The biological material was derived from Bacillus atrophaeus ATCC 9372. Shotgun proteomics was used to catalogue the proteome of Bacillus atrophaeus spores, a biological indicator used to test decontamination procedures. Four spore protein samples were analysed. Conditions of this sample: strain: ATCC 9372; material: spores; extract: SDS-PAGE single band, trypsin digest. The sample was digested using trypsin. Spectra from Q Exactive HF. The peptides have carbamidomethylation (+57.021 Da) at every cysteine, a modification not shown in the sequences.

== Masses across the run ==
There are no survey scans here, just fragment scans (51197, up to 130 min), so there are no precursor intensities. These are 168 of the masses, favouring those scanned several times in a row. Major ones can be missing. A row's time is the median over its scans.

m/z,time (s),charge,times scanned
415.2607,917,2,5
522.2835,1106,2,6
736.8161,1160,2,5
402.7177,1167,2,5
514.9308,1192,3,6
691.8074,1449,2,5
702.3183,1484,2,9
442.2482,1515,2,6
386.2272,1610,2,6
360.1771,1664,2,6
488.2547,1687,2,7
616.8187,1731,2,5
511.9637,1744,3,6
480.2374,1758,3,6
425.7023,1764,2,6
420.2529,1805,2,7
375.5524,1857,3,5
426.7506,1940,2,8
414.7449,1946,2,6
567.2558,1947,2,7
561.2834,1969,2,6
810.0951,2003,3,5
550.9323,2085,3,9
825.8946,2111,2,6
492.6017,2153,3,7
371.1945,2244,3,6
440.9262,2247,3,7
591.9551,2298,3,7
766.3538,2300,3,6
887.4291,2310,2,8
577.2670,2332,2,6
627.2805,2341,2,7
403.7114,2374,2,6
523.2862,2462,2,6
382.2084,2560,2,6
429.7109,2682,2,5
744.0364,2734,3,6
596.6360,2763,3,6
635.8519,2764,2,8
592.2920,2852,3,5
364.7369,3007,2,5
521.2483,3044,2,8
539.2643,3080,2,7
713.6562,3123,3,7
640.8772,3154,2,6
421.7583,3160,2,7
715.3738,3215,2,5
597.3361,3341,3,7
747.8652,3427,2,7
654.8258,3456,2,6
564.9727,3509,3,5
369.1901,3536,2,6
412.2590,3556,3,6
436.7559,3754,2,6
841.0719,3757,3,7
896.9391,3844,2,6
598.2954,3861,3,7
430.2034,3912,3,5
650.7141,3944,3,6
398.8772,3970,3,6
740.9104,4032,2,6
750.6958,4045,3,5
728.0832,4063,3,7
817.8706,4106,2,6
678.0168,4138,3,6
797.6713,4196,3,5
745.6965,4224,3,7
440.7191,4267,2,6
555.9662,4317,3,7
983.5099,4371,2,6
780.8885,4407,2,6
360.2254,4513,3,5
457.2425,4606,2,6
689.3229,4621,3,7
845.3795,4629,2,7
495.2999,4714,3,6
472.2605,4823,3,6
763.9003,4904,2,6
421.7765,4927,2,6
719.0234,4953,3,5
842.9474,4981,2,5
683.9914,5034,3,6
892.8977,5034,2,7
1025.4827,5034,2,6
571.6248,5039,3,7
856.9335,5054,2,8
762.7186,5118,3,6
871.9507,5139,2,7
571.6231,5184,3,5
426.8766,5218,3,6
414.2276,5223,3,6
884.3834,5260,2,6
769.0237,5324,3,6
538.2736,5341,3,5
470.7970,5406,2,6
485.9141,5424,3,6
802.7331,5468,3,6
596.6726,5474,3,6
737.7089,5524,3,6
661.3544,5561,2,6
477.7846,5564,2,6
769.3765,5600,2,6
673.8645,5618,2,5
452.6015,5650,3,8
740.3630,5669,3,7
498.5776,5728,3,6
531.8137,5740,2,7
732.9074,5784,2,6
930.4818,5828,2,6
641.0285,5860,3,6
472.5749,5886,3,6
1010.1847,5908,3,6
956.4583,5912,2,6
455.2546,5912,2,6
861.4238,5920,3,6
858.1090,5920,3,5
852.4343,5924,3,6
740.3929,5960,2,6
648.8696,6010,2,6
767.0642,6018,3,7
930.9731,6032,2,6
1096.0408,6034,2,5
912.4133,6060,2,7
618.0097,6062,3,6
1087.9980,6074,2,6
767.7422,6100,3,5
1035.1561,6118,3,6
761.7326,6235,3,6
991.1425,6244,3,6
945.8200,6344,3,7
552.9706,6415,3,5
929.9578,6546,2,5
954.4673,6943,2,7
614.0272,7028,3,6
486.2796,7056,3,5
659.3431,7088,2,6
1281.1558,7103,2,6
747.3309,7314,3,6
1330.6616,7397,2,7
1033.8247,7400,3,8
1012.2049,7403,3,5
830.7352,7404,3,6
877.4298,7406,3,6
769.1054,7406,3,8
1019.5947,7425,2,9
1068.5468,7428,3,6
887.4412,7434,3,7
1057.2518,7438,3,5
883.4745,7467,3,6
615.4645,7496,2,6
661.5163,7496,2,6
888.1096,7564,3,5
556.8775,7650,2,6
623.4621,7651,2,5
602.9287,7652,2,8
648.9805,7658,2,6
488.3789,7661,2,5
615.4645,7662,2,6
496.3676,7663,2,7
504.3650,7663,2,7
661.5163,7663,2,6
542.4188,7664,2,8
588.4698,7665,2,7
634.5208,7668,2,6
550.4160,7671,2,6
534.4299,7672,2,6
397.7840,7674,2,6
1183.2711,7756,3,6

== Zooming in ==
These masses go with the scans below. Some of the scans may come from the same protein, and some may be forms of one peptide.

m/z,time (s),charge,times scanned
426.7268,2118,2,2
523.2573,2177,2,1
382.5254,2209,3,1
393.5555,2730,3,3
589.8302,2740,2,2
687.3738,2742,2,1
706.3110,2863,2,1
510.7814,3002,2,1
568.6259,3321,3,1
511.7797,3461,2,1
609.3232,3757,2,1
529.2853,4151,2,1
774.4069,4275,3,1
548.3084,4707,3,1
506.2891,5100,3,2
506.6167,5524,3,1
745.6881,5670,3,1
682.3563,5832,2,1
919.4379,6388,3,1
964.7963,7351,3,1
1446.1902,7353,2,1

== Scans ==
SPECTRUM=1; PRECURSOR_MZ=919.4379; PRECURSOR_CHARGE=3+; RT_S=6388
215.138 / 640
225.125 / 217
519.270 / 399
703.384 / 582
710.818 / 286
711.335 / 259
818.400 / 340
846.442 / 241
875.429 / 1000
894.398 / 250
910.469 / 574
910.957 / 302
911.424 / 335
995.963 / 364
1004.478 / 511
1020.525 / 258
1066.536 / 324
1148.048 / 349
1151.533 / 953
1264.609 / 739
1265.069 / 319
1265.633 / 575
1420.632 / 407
Peak assignments: a2 215.138 | b2-H2O 225.125 | y4 519.270 | y6 703.384 | y7 818.400 | y8 875.429 | y9 1004.478 | y10 1151.533 | y11 1264.609
Top candidate: ELGYECQVDNGKVIFEGDALAICR (possible, 60%)
Protein: Methylase with RNA interaction domain (BATR1942_08940, A0ABM5LXW3), if the peptide is right

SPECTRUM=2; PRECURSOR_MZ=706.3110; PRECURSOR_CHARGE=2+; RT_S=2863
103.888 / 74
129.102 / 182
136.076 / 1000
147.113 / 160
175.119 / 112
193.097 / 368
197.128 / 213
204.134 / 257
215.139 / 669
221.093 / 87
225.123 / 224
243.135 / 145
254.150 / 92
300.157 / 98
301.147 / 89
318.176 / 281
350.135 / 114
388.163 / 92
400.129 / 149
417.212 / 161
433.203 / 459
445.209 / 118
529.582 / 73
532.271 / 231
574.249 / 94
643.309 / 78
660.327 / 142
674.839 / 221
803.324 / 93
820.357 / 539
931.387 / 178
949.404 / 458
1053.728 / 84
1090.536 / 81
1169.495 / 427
Peak assignments: y1-H2O 129.102 | imm Y 136.076 | y1 147.113 | internal GY-CO 193.097 | y2 204.134 | a2 215.139 | internal GY 221.093 | b2-H2O 225.123 | b2 243.135 | b3 300.157 | y3-NH3 301.147 | y3 318.176 | internal GYE 350.135 | internal CQV 388.163 | y4 433.203 | b4-H2O 445.209 | y5 532.271 | b5-H2O 574.249 | y6-NH3 643.309 | y6 660.327 | y7-NH3 803.324 | y7 820.357 | y8-H2O 931.387 | y8 949.404 | y10 1169.495
Top candidate: ELGYECQVDNGK (confident, 99%)
Protein: Methylase with RNA interaction domain (BATR1942_08940, A0ABM5LXW3)

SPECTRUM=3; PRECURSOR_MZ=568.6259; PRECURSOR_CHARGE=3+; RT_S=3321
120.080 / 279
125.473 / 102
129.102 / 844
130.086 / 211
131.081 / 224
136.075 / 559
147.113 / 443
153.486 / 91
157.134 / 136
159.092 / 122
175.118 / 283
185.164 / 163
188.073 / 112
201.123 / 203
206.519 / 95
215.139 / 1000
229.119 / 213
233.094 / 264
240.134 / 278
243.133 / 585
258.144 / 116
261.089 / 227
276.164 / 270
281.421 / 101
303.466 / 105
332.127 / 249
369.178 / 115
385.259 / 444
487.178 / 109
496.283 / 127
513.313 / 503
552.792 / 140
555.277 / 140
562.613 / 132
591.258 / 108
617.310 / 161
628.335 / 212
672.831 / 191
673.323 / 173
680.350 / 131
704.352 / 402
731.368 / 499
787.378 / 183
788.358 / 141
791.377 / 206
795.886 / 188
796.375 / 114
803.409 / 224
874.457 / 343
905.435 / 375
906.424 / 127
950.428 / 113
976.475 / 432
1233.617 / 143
Peak assignments: imm Y 136.075 | y1 175.118 | internal EV-CO 201.123 | a2 215.139 | internal EV 229.119 | internal EK-H2O 240.134 | b2 243.133 | internal EK 258.144 | y3 385.259 | y4-NH3 496.283 | y4 513.313 | y9++ 552.792 | prec-H2O+++ 562.613 | y10++ 617.310 | y5 628.335 | y11-H2O++ 672.831 | y11-NH3++ 673.323 | y12++ 731.368 | y13-NH3++ 787.378 | y13++ 795.886 | y7 905.435 | y8 976.475 | y10 1233.617
Top candidate: LEVEEKANYDQPLR (confident, 99%)
Protein: Methylase with RNA interaction domain (BATR1942_08940, A0ABM5LXW3)

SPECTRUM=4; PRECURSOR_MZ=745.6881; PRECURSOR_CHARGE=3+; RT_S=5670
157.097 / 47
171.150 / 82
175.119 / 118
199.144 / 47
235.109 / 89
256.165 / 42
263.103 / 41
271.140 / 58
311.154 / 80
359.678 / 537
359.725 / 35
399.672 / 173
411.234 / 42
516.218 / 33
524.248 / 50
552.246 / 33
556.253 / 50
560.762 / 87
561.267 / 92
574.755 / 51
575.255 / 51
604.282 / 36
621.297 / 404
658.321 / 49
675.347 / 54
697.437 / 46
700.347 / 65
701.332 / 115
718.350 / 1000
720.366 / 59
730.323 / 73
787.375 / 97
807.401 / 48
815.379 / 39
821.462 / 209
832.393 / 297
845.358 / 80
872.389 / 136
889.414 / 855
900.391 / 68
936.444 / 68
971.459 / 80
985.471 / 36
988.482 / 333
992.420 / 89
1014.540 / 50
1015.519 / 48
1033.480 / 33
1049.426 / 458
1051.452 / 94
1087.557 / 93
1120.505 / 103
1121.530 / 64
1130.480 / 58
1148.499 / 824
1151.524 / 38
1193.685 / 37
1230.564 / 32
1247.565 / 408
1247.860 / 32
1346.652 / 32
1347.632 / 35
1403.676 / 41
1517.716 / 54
Peak assignments: internal GV 157.097 | internal VV-CO 171.150 | y1 175.119 | internal VV 199.144 | a2 235.109 | internal GVV 256.165 | b2 263.103 | internal VGN 271.140 | y5++ 311.154 | y6++ 359.678 | b9-H2O++ 516.218 | y4 524.248 | b10++ 574.755 | b5-H2O 575.255 | y5-NH3 604.282 | y5 621.297 | y18+++ 658.321 | y6-H2O 700.347 | y6-NH3 701.332 | y6 718.350 | b6 730.323 | y7-NH3 815.379 | y7 832.393 | b7 845.358 | y8-NH3 872.389 | y8 889.414 | y17++ 936.444 | y9-NH3 971.459 | y9 988.482 | b8 992.420 | b9 1049.426 | y10 1087.557 | a10 1120.505 | b10-H2O 1130.480 | b10 1148.499 | b11-NH3 1230.564 | b11 1247.565 | b12 1346.652 | b13 1403.676 | b14 1517.716
Top candidate: DFTTQHDFGVVVGNPPYGER (confident, 99%)
Protein: Methylase with RNA interaction domain (BATR1942_08940, A0ABM5LXW3)

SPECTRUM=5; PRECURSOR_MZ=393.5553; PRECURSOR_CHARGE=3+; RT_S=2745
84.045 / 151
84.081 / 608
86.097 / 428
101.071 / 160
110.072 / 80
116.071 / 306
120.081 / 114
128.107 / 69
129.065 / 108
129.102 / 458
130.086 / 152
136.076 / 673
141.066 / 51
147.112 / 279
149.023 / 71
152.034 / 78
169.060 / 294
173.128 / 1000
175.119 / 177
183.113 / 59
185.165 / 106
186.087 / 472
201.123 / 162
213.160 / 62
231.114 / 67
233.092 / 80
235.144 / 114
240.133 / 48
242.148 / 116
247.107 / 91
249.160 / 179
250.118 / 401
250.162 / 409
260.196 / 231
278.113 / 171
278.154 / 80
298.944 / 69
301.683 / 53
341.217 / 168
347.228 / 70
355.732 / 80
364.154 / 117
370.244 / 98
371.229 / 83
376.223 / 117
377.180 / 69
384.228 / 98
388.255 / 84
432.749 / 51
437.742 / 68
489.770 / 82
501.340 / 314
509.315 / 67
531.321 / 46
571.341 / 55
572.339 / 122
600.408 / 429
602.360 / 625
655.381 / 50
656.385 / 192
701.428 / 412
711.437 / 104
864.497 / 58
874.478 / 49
Peak assignments: imm E-H2O 84.045 | imm K-NH3 84.081 | imm L/I 86.097 | imm Y 136.076 | a2 173.128 | y1 175.119 | b2-H2O 183.113 | b2 201.123 | y5++ 301.683 | internal ELK 371.229 | internal VNY 377.180 | y7++ 432.749 | y8++ 489.770 | y5 602.360 | y6 701.428 | y7 864.497
Top candidate: TVNYVGELKR (confident, 99%)
Protein: Signal peptidase I (BATR1942_04970, A0ABM5LVM0)

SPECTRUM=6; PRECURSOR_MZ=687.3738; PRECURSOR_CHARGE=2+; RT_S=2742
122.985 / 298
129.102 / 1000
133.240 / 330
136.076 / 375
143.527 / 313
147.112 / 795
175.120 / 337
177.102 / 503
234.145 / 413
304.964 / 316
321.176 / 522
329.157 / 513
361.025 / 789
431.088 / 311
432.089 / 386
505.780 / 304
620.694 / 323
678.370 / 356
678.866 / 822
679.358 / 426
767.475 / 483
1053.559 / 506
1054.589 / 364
Peak assignments: y1-H2O 129.102 | y1 147.112 | y2 234.145 | y3 321.176 | b3 329.157 | prec-H2O++ 678.370 | b7 767.475 | b10 1053.559
Top candidate: RGDIVIINGDSSK (probable, 90%)
Protein: Signal peptidase I (BATR1942_04970, A0ABM5LVM0)

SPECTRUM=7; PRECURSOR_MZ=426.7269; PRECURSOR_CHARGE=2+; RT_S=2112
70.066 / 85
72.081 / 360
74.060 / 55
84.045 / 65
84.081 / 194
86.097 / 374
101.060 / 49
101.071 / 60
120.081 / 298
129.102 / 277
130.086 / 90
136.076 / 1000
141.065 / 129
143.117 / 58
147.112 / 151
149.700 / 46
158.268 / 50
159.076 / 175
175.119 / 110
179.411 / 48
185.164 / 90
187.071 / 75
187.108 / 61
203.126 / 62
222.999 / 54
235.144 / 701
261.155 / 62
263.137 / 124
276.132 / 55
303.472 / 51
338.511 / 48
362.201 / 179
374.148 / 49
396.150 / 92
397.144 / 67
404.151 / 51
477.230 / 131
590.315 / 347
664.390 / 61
Peak assignments: imm V 72.081 | imm T 74.060 | imm K-NH3 84.081 | imm L/I 86.097 | y1-H2O 129.102 | y1-NH3 130.086 | imm Y 136.076 | y1 147.112 | a2 235.144 | y2 261.155 | b2 263.137 | y3 362.201 | y4 477.230 | y5 590.315
Top candidate: YVIDTNK (confident, 99%)
Protein: Knr4/Smi1-like domain-containing protein (BATR1942_08120, A0ABM5LY12)

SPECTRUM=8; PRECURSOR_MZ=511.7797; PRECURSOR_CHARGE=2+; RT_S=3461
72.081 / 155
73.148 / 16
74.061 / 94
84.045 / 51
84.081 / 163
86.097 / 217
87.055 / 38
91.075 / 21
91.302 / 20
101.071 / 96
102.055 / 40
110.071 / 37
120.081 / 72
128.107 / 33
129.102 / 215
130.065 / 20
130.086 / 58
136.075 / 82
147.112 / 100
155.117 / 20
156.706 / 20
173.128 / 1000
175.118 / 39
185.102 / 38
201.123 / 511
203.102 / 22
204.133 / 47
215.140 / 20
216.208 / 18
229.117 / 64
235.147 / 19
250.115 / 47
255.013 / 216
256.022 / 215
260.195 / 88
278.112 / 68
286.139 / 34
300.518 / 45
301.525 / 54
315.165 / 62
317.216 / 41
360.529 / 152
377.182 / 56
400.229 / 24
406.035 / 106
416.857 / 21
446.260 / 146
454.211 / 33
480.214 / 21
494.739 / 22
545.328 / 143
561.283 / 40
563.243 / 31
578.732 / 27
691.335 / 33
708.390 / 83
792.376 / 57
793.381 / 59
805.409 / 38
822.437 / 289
Relative to scan 5, the neutral mass is about 156.10 Da lighter. The peaks in common include that scan's b2. Shifted by that mass: that scan's y5 to 446.260 (y4 here), y6 to 545.328 (y5 here), y7 to 708.390 (y6 here).
Peak assignments: imm V 72.081 | a1 74.061 | imm E-H2O 84.045 | imm K-NH3 84.081 | imm L/I 86.097 | imm N 87.055 | imm E 102.055 | y1-H2O 129.102 | y1-NH3 130.086 | imm Y 136.075 | y1 147.112 | a2 173.128 | b2 201.123 | internal NY-CO 250.115 | y2 260.195 | internal NY 278.112 | internal VGE 286.139 | b3 315.165 | internal VNY 377.182 | y4 446.260 | y5 545.328 | y6 708.390 | y7-NH3 805.409 | y7 822.437
Top candidate: TVNYVGELK (confident, 99%)
Protein: Signal peptidase I (BATR1942_04970, A0ABM5LVM0)

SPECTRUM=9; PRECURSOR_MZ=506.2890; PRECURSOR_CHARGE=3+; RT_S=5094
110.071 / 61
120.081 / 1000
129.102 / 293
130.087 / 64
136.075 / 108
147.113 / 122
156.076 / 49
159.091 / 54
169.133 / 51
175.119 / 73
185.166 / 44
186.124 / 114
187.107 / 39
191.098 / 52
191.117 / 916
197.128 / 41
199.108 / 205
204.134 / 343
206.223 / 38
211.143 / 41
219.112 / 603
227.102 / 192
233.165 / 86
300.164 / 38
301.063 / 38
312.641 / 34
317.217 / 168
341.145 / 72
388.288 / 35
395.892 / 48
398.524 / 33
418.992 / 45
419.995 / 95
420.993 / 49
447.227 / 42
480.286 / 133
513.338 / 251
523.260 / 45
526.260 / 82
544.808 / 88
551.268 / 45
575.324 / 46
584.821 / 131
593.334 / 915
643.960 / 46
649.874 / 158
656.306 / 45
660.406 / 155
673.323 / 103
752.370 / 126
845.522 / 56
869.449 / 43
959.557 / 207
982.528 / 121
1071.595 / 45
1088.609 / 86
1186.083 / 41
Peak assignments: imm F 120.081 | y1-H2O 129.102 | y1-NH3 130.087 | y1 147.113 | internal PV-CO 169.133 | y2-H2O 186.124 | y2-NH3 187.107 | a2 191.117 | internal PV 197.128 | internal PE-CO 199.108 | y2 204.134 | internal IP 211.143 | b2 219.112 | internal PE 227.102 | internal NGK 300.164 | y3 317.217 | internal PEN 341.145 | y11+++ 395.892 | y9++ 480.286 | y5 513.338 | internal PENGK 526.260 | y10++ 544.808 | y11-NH3++ 584.821 | y11++ 593.334 | y12++ 649.874 | y6 660.406 | y8 845.522 | y9 959.557 | y10 1088.609
Top candidate: AFIPENGKFPVIGK (confident, 99%)
Protein: Methylase with RNA interaction domain (BATR1942_08940, A0ABM5LXW3)

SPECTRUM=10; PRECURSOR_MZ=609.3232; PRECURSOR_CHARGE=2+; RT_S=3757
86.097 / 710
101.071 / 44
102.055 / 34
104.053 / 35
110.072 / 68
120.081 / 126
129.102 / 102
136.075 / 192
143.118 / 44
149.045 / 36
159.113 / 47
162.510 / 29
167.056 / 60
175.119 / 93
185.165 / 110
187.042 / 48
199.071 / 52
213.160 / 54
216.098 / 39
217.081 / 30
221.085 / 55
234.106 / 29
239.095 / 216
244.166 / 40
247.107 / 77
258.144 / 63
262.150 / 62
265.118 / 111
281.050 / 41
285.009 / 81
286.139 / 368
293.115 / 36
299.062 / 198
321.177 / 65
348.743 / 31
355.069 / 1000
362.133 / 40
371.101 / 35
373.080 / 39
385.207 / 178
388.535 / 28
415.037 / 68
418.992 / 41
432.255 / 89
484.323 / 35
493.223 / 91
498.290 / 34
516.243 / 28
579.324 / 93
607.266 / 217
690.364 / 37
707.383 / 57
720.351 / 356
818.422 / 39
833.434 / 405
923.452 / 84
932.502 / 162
Peak assignments: imm L/I 86.097 | y1-H2O 129.102 | internal IV-CO 185.165 | internal IV 213.160 | a3 258.144 | b3 286.139 | y3 321.177 | b4 385.207 | y5 493.223 | b5 498.290 | y6 607.266 | y7 720.351 | y8 833.434 | y9 932.502
Top candidate: GDIVIINGDSSK (confident, 99%)
Protein: Signal peptidase I (BATR1942_04970, A0ABM5LVM0)

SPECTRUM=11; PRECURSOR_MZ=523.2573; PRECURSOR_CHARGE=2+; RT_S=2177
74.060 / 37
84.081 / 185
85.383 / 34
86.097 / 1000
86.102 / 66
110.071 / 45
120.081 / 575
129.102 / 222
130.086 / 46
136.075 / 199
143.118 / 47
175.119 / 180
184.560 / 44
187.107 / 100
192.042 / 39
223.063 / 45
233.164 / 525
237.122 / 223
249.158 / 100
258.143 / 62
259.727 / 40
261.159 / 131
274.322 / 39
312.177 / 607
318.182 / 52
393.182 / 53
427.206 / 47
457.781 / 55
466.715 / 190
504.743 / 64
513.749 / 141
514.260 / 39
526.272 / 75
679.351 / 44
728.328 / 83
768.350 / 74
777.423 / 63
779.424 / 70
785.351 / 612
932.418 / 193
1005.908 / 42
Peak assignments: imm L/I 86.097 | imm H 110.071 | imm F 120.081 | y1 175.119 | a2 233.164 | b2 261.159 | y2 312.177 | b3 318.182 | y7++ 393.182 | y3 427.206 | y8++ 466.715 | y4 526.272 | y6 728.328 | y7 785.351 | y8 932.418
Top candidate: IFGSDVDHR (confident, 99%)
Protein: Methylase with RNA interaction domain (BATR1942_08940, A0ABM5LXW3)

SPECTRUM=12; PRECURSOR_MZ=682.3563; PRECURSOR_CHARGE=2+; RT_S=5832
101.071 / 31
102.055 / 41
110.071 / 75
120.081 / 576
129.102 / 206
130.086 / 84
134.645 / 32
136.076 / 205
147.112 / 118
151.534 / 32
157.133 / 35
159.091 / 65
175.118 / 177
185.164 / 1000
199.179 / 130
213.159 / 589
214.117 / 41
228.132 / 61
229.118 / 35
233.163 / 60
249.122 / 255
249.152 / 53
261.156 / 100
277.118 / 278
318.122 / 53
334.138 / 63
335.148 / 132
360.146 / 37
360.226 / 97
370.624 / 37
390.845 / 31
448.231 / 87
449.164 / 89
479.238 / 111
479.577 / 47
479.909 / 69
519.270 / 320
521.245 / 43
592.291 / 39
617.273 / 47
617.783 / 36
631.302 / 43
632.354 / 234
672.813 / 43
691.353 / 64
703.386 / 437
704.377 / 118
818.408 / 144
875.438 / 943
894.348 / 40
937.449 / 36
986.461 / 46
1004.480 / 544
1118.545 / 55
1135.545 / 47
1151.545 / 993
Peak assignments: imm E 102.055 | imm F 120.081 | y1 175.118 | a2 185.164 | b2 213.159 | internal IF-CO 233.163 | internal FE-CO 249.122 | internal IF 261.156 | internal FE 277.118 | y2-NH3 318.122 | internal FEG 334.138 | y2 335.148 | b3 360.226 | y3 448.231 | internal FEGD 449.164 | y4 519.270 | y5 632.354 | y6 703.386 | y7 818.408 | y8 875.438 | y9-H2O 986.461 | y9 1004.480 | y10 1151.545
Top candidate: VIFEGDALAICR (confident, 99%)
Protein: Methylase with RNA interaction domain (BATR1942_08940, A0ABM5LXW3)

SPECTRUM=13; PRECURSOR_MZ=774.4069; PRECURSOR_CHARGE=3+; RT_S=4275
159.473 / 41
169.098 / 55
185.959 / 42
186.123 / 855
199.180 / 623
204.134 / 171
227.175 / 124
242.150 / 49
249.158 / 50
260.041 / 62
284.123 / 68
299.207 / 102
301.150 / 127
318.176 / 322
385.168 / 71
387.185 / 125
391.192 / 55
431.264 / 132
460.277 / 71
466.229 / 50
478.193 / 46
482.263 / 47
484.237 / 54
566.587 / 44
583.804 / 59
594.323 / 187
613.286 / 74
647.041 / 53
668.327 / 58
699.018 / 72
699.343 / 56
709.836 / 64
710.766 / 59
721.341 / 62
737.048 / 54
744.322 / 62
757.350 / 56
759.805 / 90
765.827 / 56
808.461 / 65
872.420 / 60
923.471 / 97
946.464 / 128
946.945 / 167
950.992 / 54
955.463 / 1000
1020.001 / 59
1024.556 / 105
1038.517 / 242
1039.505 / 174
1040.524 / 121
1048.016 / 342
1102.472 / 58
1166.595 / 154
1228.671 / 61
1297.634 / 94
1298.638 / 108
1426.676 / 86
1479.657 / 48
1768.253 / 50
Peak assignments: y2-H2O 186.123 | a2 199.180 | y2 204.134 | b2 227.175 | internal PGE 284.123 | internal IGK 299.207 | y3-NH3 301.150 | y3 318.176 | internal PGET 385.168 | internal GETV 387.185 | y4 431.264 | internal PGETV 484.237 | y10++ 583.804 | y5 594.323 | y19+++ 699.018 | y7 808.461 | y8 923.471 | y17-H2O++ 946.464 | y17-NH3++ 946.945 | y17++ 955.463 | b10 1024.556 | y9 1038.517 | y19-NH3++ 1039.505 | y19++ 1048.016 | y10 1166.595 | y11 1297.634 | y11 isotope 1298.638 | y12 1426.676
Top candidate: LIGKPGETVEMKDDTLYINGK (confident, 99%)
Protein: Signal peptidase I (BATR1942_04970, A0ABM5LVM0)

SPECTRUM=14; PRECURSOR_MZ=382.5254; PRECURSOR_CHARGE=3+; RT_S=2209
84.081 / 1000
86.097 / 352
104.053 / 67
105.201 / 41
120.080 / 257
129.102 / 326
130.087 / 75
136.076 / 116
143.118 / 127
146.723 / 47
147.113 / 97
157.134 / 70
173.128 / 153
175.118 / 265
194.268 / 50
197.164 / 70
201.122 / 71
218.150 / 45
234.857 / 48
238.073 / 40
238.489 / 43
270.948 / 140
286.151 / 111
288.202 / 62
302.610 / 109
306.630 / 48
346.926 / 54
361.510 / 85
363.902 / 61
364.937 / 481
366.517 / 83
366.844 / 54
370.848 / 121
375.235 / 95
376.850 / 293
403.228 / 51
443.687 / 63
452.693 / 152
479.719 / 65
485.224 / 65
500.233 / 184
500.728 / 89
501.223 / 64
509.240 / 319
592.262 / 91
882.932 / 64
Peak assignments: imm K-NH3 84.081 | imm L/I 86.097 | imm M 104.053 | y1-H2O 129.102 | y1-NH3 130.087 | y1 147.113 | prec-NH3+++ 376.850 | b9++ 500.233 | y9-NH3++ 500.728 | y9++ 509.240
Top candidate: KVSDHGLDM(ox)K (possible, 60%)
Protein: YaaT (BATR1942_18770, A0ABM5M3R4), if the peptide is right

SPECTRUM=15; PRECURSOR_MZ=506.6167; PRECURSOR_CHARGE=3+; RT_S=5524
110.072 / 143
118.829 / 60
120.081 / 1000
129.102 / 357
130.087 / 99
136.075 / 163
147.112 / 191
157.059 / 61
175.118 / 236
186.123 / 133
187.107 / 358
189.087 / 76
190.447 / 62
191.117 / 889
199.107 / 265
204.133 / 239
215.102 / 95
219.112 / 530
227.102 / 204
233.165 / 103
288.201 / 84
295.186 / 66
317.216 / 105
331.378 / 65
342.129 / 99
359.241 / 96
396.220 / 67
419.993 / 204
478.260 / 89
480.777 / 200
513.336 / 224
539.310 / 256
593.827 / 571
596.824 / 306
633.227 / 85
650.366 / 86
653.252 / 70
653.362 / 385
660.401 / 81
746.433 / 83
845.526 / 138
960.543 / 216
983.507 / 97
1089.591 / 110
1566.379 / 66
Compared with scan 9, the neutral mass is about 0.98 Da heavier. Recurring here: that scan's b2, y1, y2, y3, y5, y6 and y8. Moved by the same mass, divided by the ion's charge: scan 9's y9 to 960.543, y9++ to 480.777, y10 to 1089.591, y11++ to 593.827, y11+++ to 396.220.
Peak assignments: imm F 120.081 | y1-H2O 129.102 | y1-NH3 130.087 | y1 147.112 | y2-H2O 186.123 | y2-NH3 187.107 | a2 191.117 | internal PE-CO 199.107 | y2 204.133 | b2 219.112 | internal PE 227.102 | y3 317.216 | internal PEN(deam) 342.129 | y11+++ 396.220 | y9++ 480.777 | y5 513.336 | y11++ 593.827 | y12++ 650.366 | y6 660.401 | y8 845.526 | y9 960.543 | y10 1089.591
Top candidate: AFIPEN(deam)GKFPVIGK (confident, 99%)
Protein: Methylase with RNA interaction domain (BATR1942_08940, A0ABM5LXW3)

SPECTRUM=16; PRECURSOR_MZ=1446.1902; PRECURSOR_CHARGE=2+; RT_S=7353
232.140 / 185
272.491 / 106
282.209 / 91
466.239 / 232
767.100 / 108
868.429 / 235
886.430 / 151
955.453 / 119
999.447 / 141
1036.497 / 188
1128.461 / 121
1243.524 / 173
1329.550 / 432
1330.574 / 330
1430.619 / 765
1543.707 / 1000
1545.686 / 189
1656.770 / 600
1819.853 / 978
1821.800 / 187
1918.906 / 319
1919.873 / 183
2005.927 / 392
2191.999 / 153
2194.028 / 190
Peak assignments: y2 232.140 | y4 466.239 | b8-H2O 868.429 | b8 886.430 | b9-H2O 955.453 | y8 999.447 | y11 1329.550 | y12 1430.619 | y13 1543.707 | y14 1656.770 | y15 1819.853 | y16 1918.906 | y17 2005.927 | y18 2191.999
Top candidate: ALEGLDTWSVYILTSNEQFEEAYGR (probable, 90%)
Protein: Methylase with RNA interaction domain (BATR1942_08940, A0ABM5LXW3)

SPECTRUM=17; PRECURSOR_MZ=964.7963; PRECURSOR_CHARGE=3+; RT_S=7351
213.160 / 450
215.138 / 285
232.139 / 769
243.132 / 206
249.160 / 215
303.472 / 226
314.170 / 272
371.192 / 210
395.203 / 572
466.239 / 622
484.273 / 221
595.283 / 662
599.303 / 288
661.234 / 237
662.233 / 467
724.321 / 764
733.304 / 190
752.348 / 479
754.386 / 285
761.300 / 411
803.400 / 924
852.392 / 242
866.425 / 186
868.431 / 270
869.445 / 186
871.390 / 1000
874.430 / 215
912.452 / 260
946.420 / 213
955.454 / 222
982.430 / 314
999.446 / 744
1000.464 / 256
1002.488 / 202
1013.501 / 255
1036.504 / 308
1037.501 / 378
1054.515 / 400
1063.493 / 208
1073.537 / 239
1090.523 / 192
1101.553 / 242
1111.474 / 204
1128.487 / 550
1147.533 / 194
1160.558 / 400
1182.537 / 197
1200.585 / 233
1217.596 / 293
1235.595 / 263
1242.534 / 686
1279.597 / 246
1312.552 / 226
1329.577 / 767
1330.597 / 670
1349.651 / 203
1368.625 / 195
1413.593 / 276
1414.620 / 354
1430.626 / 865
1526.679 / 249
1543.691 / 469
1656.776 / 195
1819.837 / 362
Peak assignments: internal LT 215.138 | y2 232.139 | internal LE 243.132 | b3 314.170 | b4 371.192 | y3 395.203 | y4 466.239 | b5 484.273 | y5 595.283 | b6 599.303 | y6 724.321 | b8-H2O 868.431 | y7 871.390 | b9-H2O 955.454 | y8-NH3 982.430 | y8 999.446 | b10-H2O 1054.515 | y9-NH3 1111.474 | y9 1128.487 | b11-H2O 1217.596 | b11 1235.595 | y10 1242.534 | y11-NH3 1312.552 | y11 1329.577 | y12-NH3 1413.593 | y12 1430.626 | y13-NH3 1526.679 | y13 1543.691 | y14 1656.776 | y15 1819.837
Top candidate: ALEGLDTWSVYILTSNEQFEEAYGR isolated at M+1 (confident, 99%)
Protein: Methylase with RNA interaction domain (BATR1942_08940, A0ABM5LXW3)

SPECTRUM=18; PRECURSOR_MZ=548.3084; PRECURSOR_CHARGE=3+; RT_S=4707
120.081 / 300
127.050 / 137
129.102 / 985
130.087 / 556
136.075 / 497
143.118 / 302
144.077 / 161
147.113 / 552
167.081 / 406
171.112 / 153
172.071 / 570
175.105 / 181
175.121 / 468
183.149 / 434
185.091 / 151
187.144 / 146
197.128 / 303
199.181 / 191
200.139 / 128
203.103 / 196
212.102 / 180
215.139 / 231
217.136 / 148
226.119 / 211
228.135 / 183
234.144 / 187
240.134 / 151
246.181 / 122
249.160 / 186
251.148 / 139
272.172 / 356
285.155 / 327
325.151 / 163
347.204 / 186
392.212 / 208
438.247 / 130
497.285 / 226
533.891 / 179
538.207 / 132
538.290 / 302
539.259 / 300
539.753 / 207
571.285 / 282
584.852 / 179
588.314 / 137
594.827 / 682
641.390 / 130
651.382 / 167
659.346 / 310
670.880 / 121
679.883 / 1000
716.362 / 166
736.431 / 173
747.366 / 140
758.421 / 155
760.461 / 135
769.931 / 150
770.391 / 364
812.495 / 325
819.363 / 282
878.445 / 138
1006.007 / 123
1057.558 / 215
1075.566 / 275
Peak assignments: y1-H2O 129.102 | y1-NH3 130.087 | a2 144.077 | y1 147.113 | b2 172.071 | internal GLG 228.135 | y2 234.144 | b3 285.155 | b4-NH3 325.151 | y4 392.212 | y8++ 438.247 | y10++ 538.290 | y11++ 594.827 | y12++ 651.382 | y13-H2O++ 670.880 | y13++ 679.883 | y14++ 736.431 | y7 760.461 | y10-H2O 1057.558 | y10 1075.566
Top candidate: NGLGLIAEDRIVGTSK (confident, 99%)
Protein: Signal peptidase I (BATR1942_04970, A0ABM5LVM0)

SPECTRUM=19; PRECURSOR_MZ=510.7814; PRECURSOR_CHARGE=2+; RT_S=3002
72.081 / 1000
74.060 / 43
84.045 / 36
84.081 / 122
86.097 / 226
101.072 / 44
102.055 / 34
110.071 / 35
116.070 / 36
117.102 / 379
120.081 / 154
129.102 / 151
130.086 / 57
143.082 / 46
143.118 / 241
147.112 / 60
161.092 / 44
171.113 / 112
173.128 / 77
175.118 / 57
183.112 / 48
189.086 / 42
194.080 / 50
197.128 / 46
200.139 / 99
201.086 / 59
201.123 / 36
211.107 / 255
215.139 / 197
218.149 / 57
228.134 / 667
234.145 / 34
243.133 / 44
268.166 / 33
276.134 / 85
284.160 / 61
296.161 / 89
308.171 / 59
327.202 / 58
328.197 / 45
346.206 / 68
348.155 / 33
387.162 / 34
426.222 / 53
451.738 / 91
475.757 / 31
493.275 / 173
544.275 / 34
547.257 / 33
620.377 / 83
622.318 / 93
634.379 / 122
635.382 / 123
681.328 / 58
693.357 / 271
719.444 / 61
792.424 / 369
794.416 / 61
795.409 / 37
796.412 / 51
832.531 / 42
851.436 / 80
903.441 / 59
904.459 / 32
Peak assignments: imm V 72.081 | imm E-H2O 84.045 | imm K-NH3 84.081 | imm Q 101.072 | imm E 102.055 | imm F 120.081 | y1-H2O 129.102 | y1-NH3 130.086 | internal VA-CO 143.118 | y1 147.112 | internal VA 171.113 | a2 200.139 | internal AE 201.086 | y2-NH3 201.123 | b2-NH3 211.107 | y2 218.149 | b2 228.134 | internal FQ 276.134 | b3 327.202 | y3-H2O 328.197 | y3 346.206 | internal AEF 348.155 | y8-H2O++ 451.738 | y4 493.275 | y5 622.318 | y6 693.357 | y7 792.424
Top candidate: VQVAEFQAK isolated at M+1 (confident, 99%)
Protein: Methylase with RNA interaction domain (BATR1942_08940, A0ABM5LXW3)

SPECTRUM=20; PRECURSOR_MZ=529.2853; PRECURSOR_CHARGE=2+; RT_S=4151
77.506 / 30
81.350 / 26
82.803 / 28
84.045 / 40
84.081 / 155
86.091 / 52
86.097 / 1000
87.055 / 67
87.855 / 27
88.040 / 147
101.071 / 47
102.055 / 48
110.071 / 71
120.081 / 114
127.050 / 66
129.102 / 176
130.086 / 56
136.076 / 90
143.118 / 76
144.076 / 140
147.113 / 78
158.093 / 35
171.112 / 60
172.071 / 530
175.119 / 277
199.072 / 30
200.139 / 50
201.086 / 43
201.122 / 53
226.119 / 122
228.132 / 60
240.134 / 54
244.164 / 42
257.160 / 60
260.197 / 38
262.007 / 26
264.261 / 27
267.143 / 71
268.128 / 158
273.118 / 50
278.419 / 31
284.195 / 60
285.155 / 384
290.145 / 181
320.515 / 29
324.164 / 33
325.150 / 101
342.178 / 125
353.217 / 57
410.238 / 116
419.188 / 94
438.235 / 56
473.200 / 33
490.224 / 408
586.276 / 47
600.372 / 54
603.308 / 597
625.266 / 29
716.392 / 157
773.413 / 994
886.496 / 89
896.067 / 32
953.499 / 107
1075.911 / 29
Against scan 18, this peptide measures about 585.35 Da lighter. The peaks in common include scan 18's b2 and b3. Shifted by that mass: scan 18's y7 to 175.119 (y1 here), y10 to 490.224 (y4 here).
Peak assignments: imm E-H2O 84.045 | imm L/I 86.097 | a1 87.055 | imm D 88.040 | imm E 102.055 | internal GL-CO 143.118 | a2 144.076 | y1-NH3 158.093 | internal GL 171.112 | b2 172.071 | y1 175.119 | internal AE 201.086 | internal GLG 228.132 | a3 257.160 | b3-H2O 267.143 | b3-NH3 268.128 | y2-NH3 273.118 | internal LGL 284.195 | b3 285.155 | y2 290.145 | b4-H2O 324.164 | b4-NH3 325.150 | b4 342.178 | y3 419.188 | b5-NH3 438.235 | y4-NH3 473.200 | y4 490.224 | y5-NH3 586.276 | y5 603.308 | y6 716.392 | y7 773.413 | y8 886.496
Top candidate: NGLGLIAEDR (confident, 99%)
Protein: Signal peptidase I (BATR1942_04970, A0ABM5LVM0)

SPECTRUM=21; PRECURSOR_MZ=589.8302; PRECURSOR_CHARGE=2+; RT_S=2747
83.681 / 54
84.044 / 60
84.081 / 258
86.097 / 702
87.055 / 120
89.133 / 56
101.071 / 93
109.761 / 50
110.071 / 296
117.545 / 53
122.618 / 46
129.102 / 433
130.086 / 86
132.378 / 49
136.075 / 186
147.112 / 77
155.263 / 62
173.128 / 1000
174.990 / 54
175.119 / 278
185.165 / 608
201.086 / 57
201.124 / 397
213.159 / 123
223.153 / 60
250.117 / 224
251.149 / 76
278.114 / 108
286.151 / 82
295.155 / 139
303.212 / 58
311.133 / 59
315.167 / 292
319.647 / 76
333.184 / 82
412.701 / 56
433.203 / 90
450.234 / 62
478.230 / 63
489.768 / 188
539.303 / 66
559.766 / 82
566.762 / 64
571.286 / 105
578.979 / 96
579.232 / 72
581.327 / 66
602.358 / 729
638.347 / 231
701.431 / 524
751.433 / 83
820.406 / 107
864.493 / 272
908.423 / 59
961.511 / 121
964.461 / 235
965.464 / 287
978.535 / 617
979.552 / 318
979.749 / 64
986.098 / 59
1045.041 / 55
The same neutral mass as scan 5, in a different charge state and at about the same time. Recurring here: that scan's b2, y1, y5, y6, y7 and y8++.
Peak assignments: imm E-H2O 84.044 | imm K-NH3 84.081 | imm L/I 86.097 | imm N 87.055 | imm Y 136.075 | a2 173.128 | y1 175.119 | b2 201.124 | internal NY-CO 250.117 | internal NY 278.114 | y2 303.212 | b3 315.167 | a4 450.234 | b4 478.230 | y8++ 489.768 | y9++ 539.303 | y5 602.358 | y6 701.431 | y7 864.493 | y8-NH3 961.511 | y8 978.535
Top candidate: TVNYVGELKR (confident, 99%)
Protein: Signal peptidase I (BATR1942_04970, A0ABM5LVM0)

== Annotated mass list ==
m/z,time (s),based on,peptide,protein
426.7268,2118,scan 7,YVIDTNK,Knr4/Smi1-like domain-containing protein (A0ABM5LY12)
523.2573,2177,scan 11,IFGSDVDHR,Methylase with RNA interaction domain (A0ABM5LXW3)
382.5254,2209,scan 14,KVSDHGLDM(ox)K (uncertain),"YaaT (A0ABM5M3R4), if the peptide is right"
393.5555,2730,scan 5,TVNYVGELKR,Signal peptidase I (A0ABM5LVM0)
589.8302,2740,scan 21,TVNYVGELKR,Signal peptidase I (A0ABM5LVM0)
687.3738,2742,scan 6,RGDIVIINGDSSK,Signal peptidase I (A0ABM5LVM0)
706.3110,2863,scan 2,ELGYECQVDNGK,Methylase with RNA interaction domain (A0ABM5LXW3)
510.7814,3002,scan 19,VQVAEFQAK isolated at M+1,Methylase with RNA interaction domain (A0ABM5LXW3)
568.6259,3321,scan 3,LEVEEKANYDQPLR,Methylase with RNA interaction domain (A0ABM5LXW3)
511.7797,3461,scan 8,TVNYVGELK,Signal peptidase I (A0ABM5LVM0)
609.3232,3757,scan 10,GDIVIINGDSSK,Signal peptidase I (A0ABM5LVM0)
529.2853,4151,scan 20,NGLGLIAEDR,Signal peptidase I (A0ABM5LVM0)
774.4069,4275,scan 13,LIGKPGETVEMKDDTLYINGK,Signal peptidase I (A0ABM5LVM0)
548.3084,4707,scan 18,NGLGLIAEDRIVGTSK,Signal peptidase I (A0ABM5LVM0)
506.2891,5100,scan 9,AFIPENGKFPVIGK,Methylase with RNA interaction domain (A0ABM5LXW3)
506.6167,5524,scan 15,AFIPEN(deam)GKFPVIGK,Methylase with RNA interaction domain (A0ABM5LXW3)
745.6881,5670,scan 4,DFTTQHDFGVVVGNPPYGER,Methylase with RNA interaction domain (A0ABM5LXW3)
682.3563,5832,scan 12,VIFEGDALAICR,Methylase with RNA interaction domain (A0ABM5LXW3)
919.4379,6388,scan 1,ELGYECQVDNGKVIFEGDALAICR (uncertain),"Methylase with RNA interaction domain (A0ABM5LXW3), if the peptide is right"
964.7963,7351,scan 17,ALEGLDTWSVYILTSNEQFEEAYGR isolated at M+1,Methylase with RNA interaction domain (A0ABM5LXW3)
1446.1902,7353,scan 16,ALEGLDTWSVYILTSNEQFEEAYGR,Methylase with RNA interaction domain (A0ABM5LXW3)

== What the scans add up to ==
- Scans 2, 3, 4, 9, 11, 12, 15, 16, 17 and 19: 8 peptides of Methylase with RNA interaction domain (BATR1942_08940, A0ABM5LXW3). These scans cover residues 24-47, 60-68, 84-97, 242-264, 291-310 and 327-351 of its 385 residues. Scan 1 may belong here too.
- Scans 5, 6, 8, 10, 13, 18, 20 and 21: 7 peptides of Signal peptidase I (BATR1942_04970, A0ABM5LVM0). These scans cover residues 67-88, 95-115 and 165-180 of its 193 residues.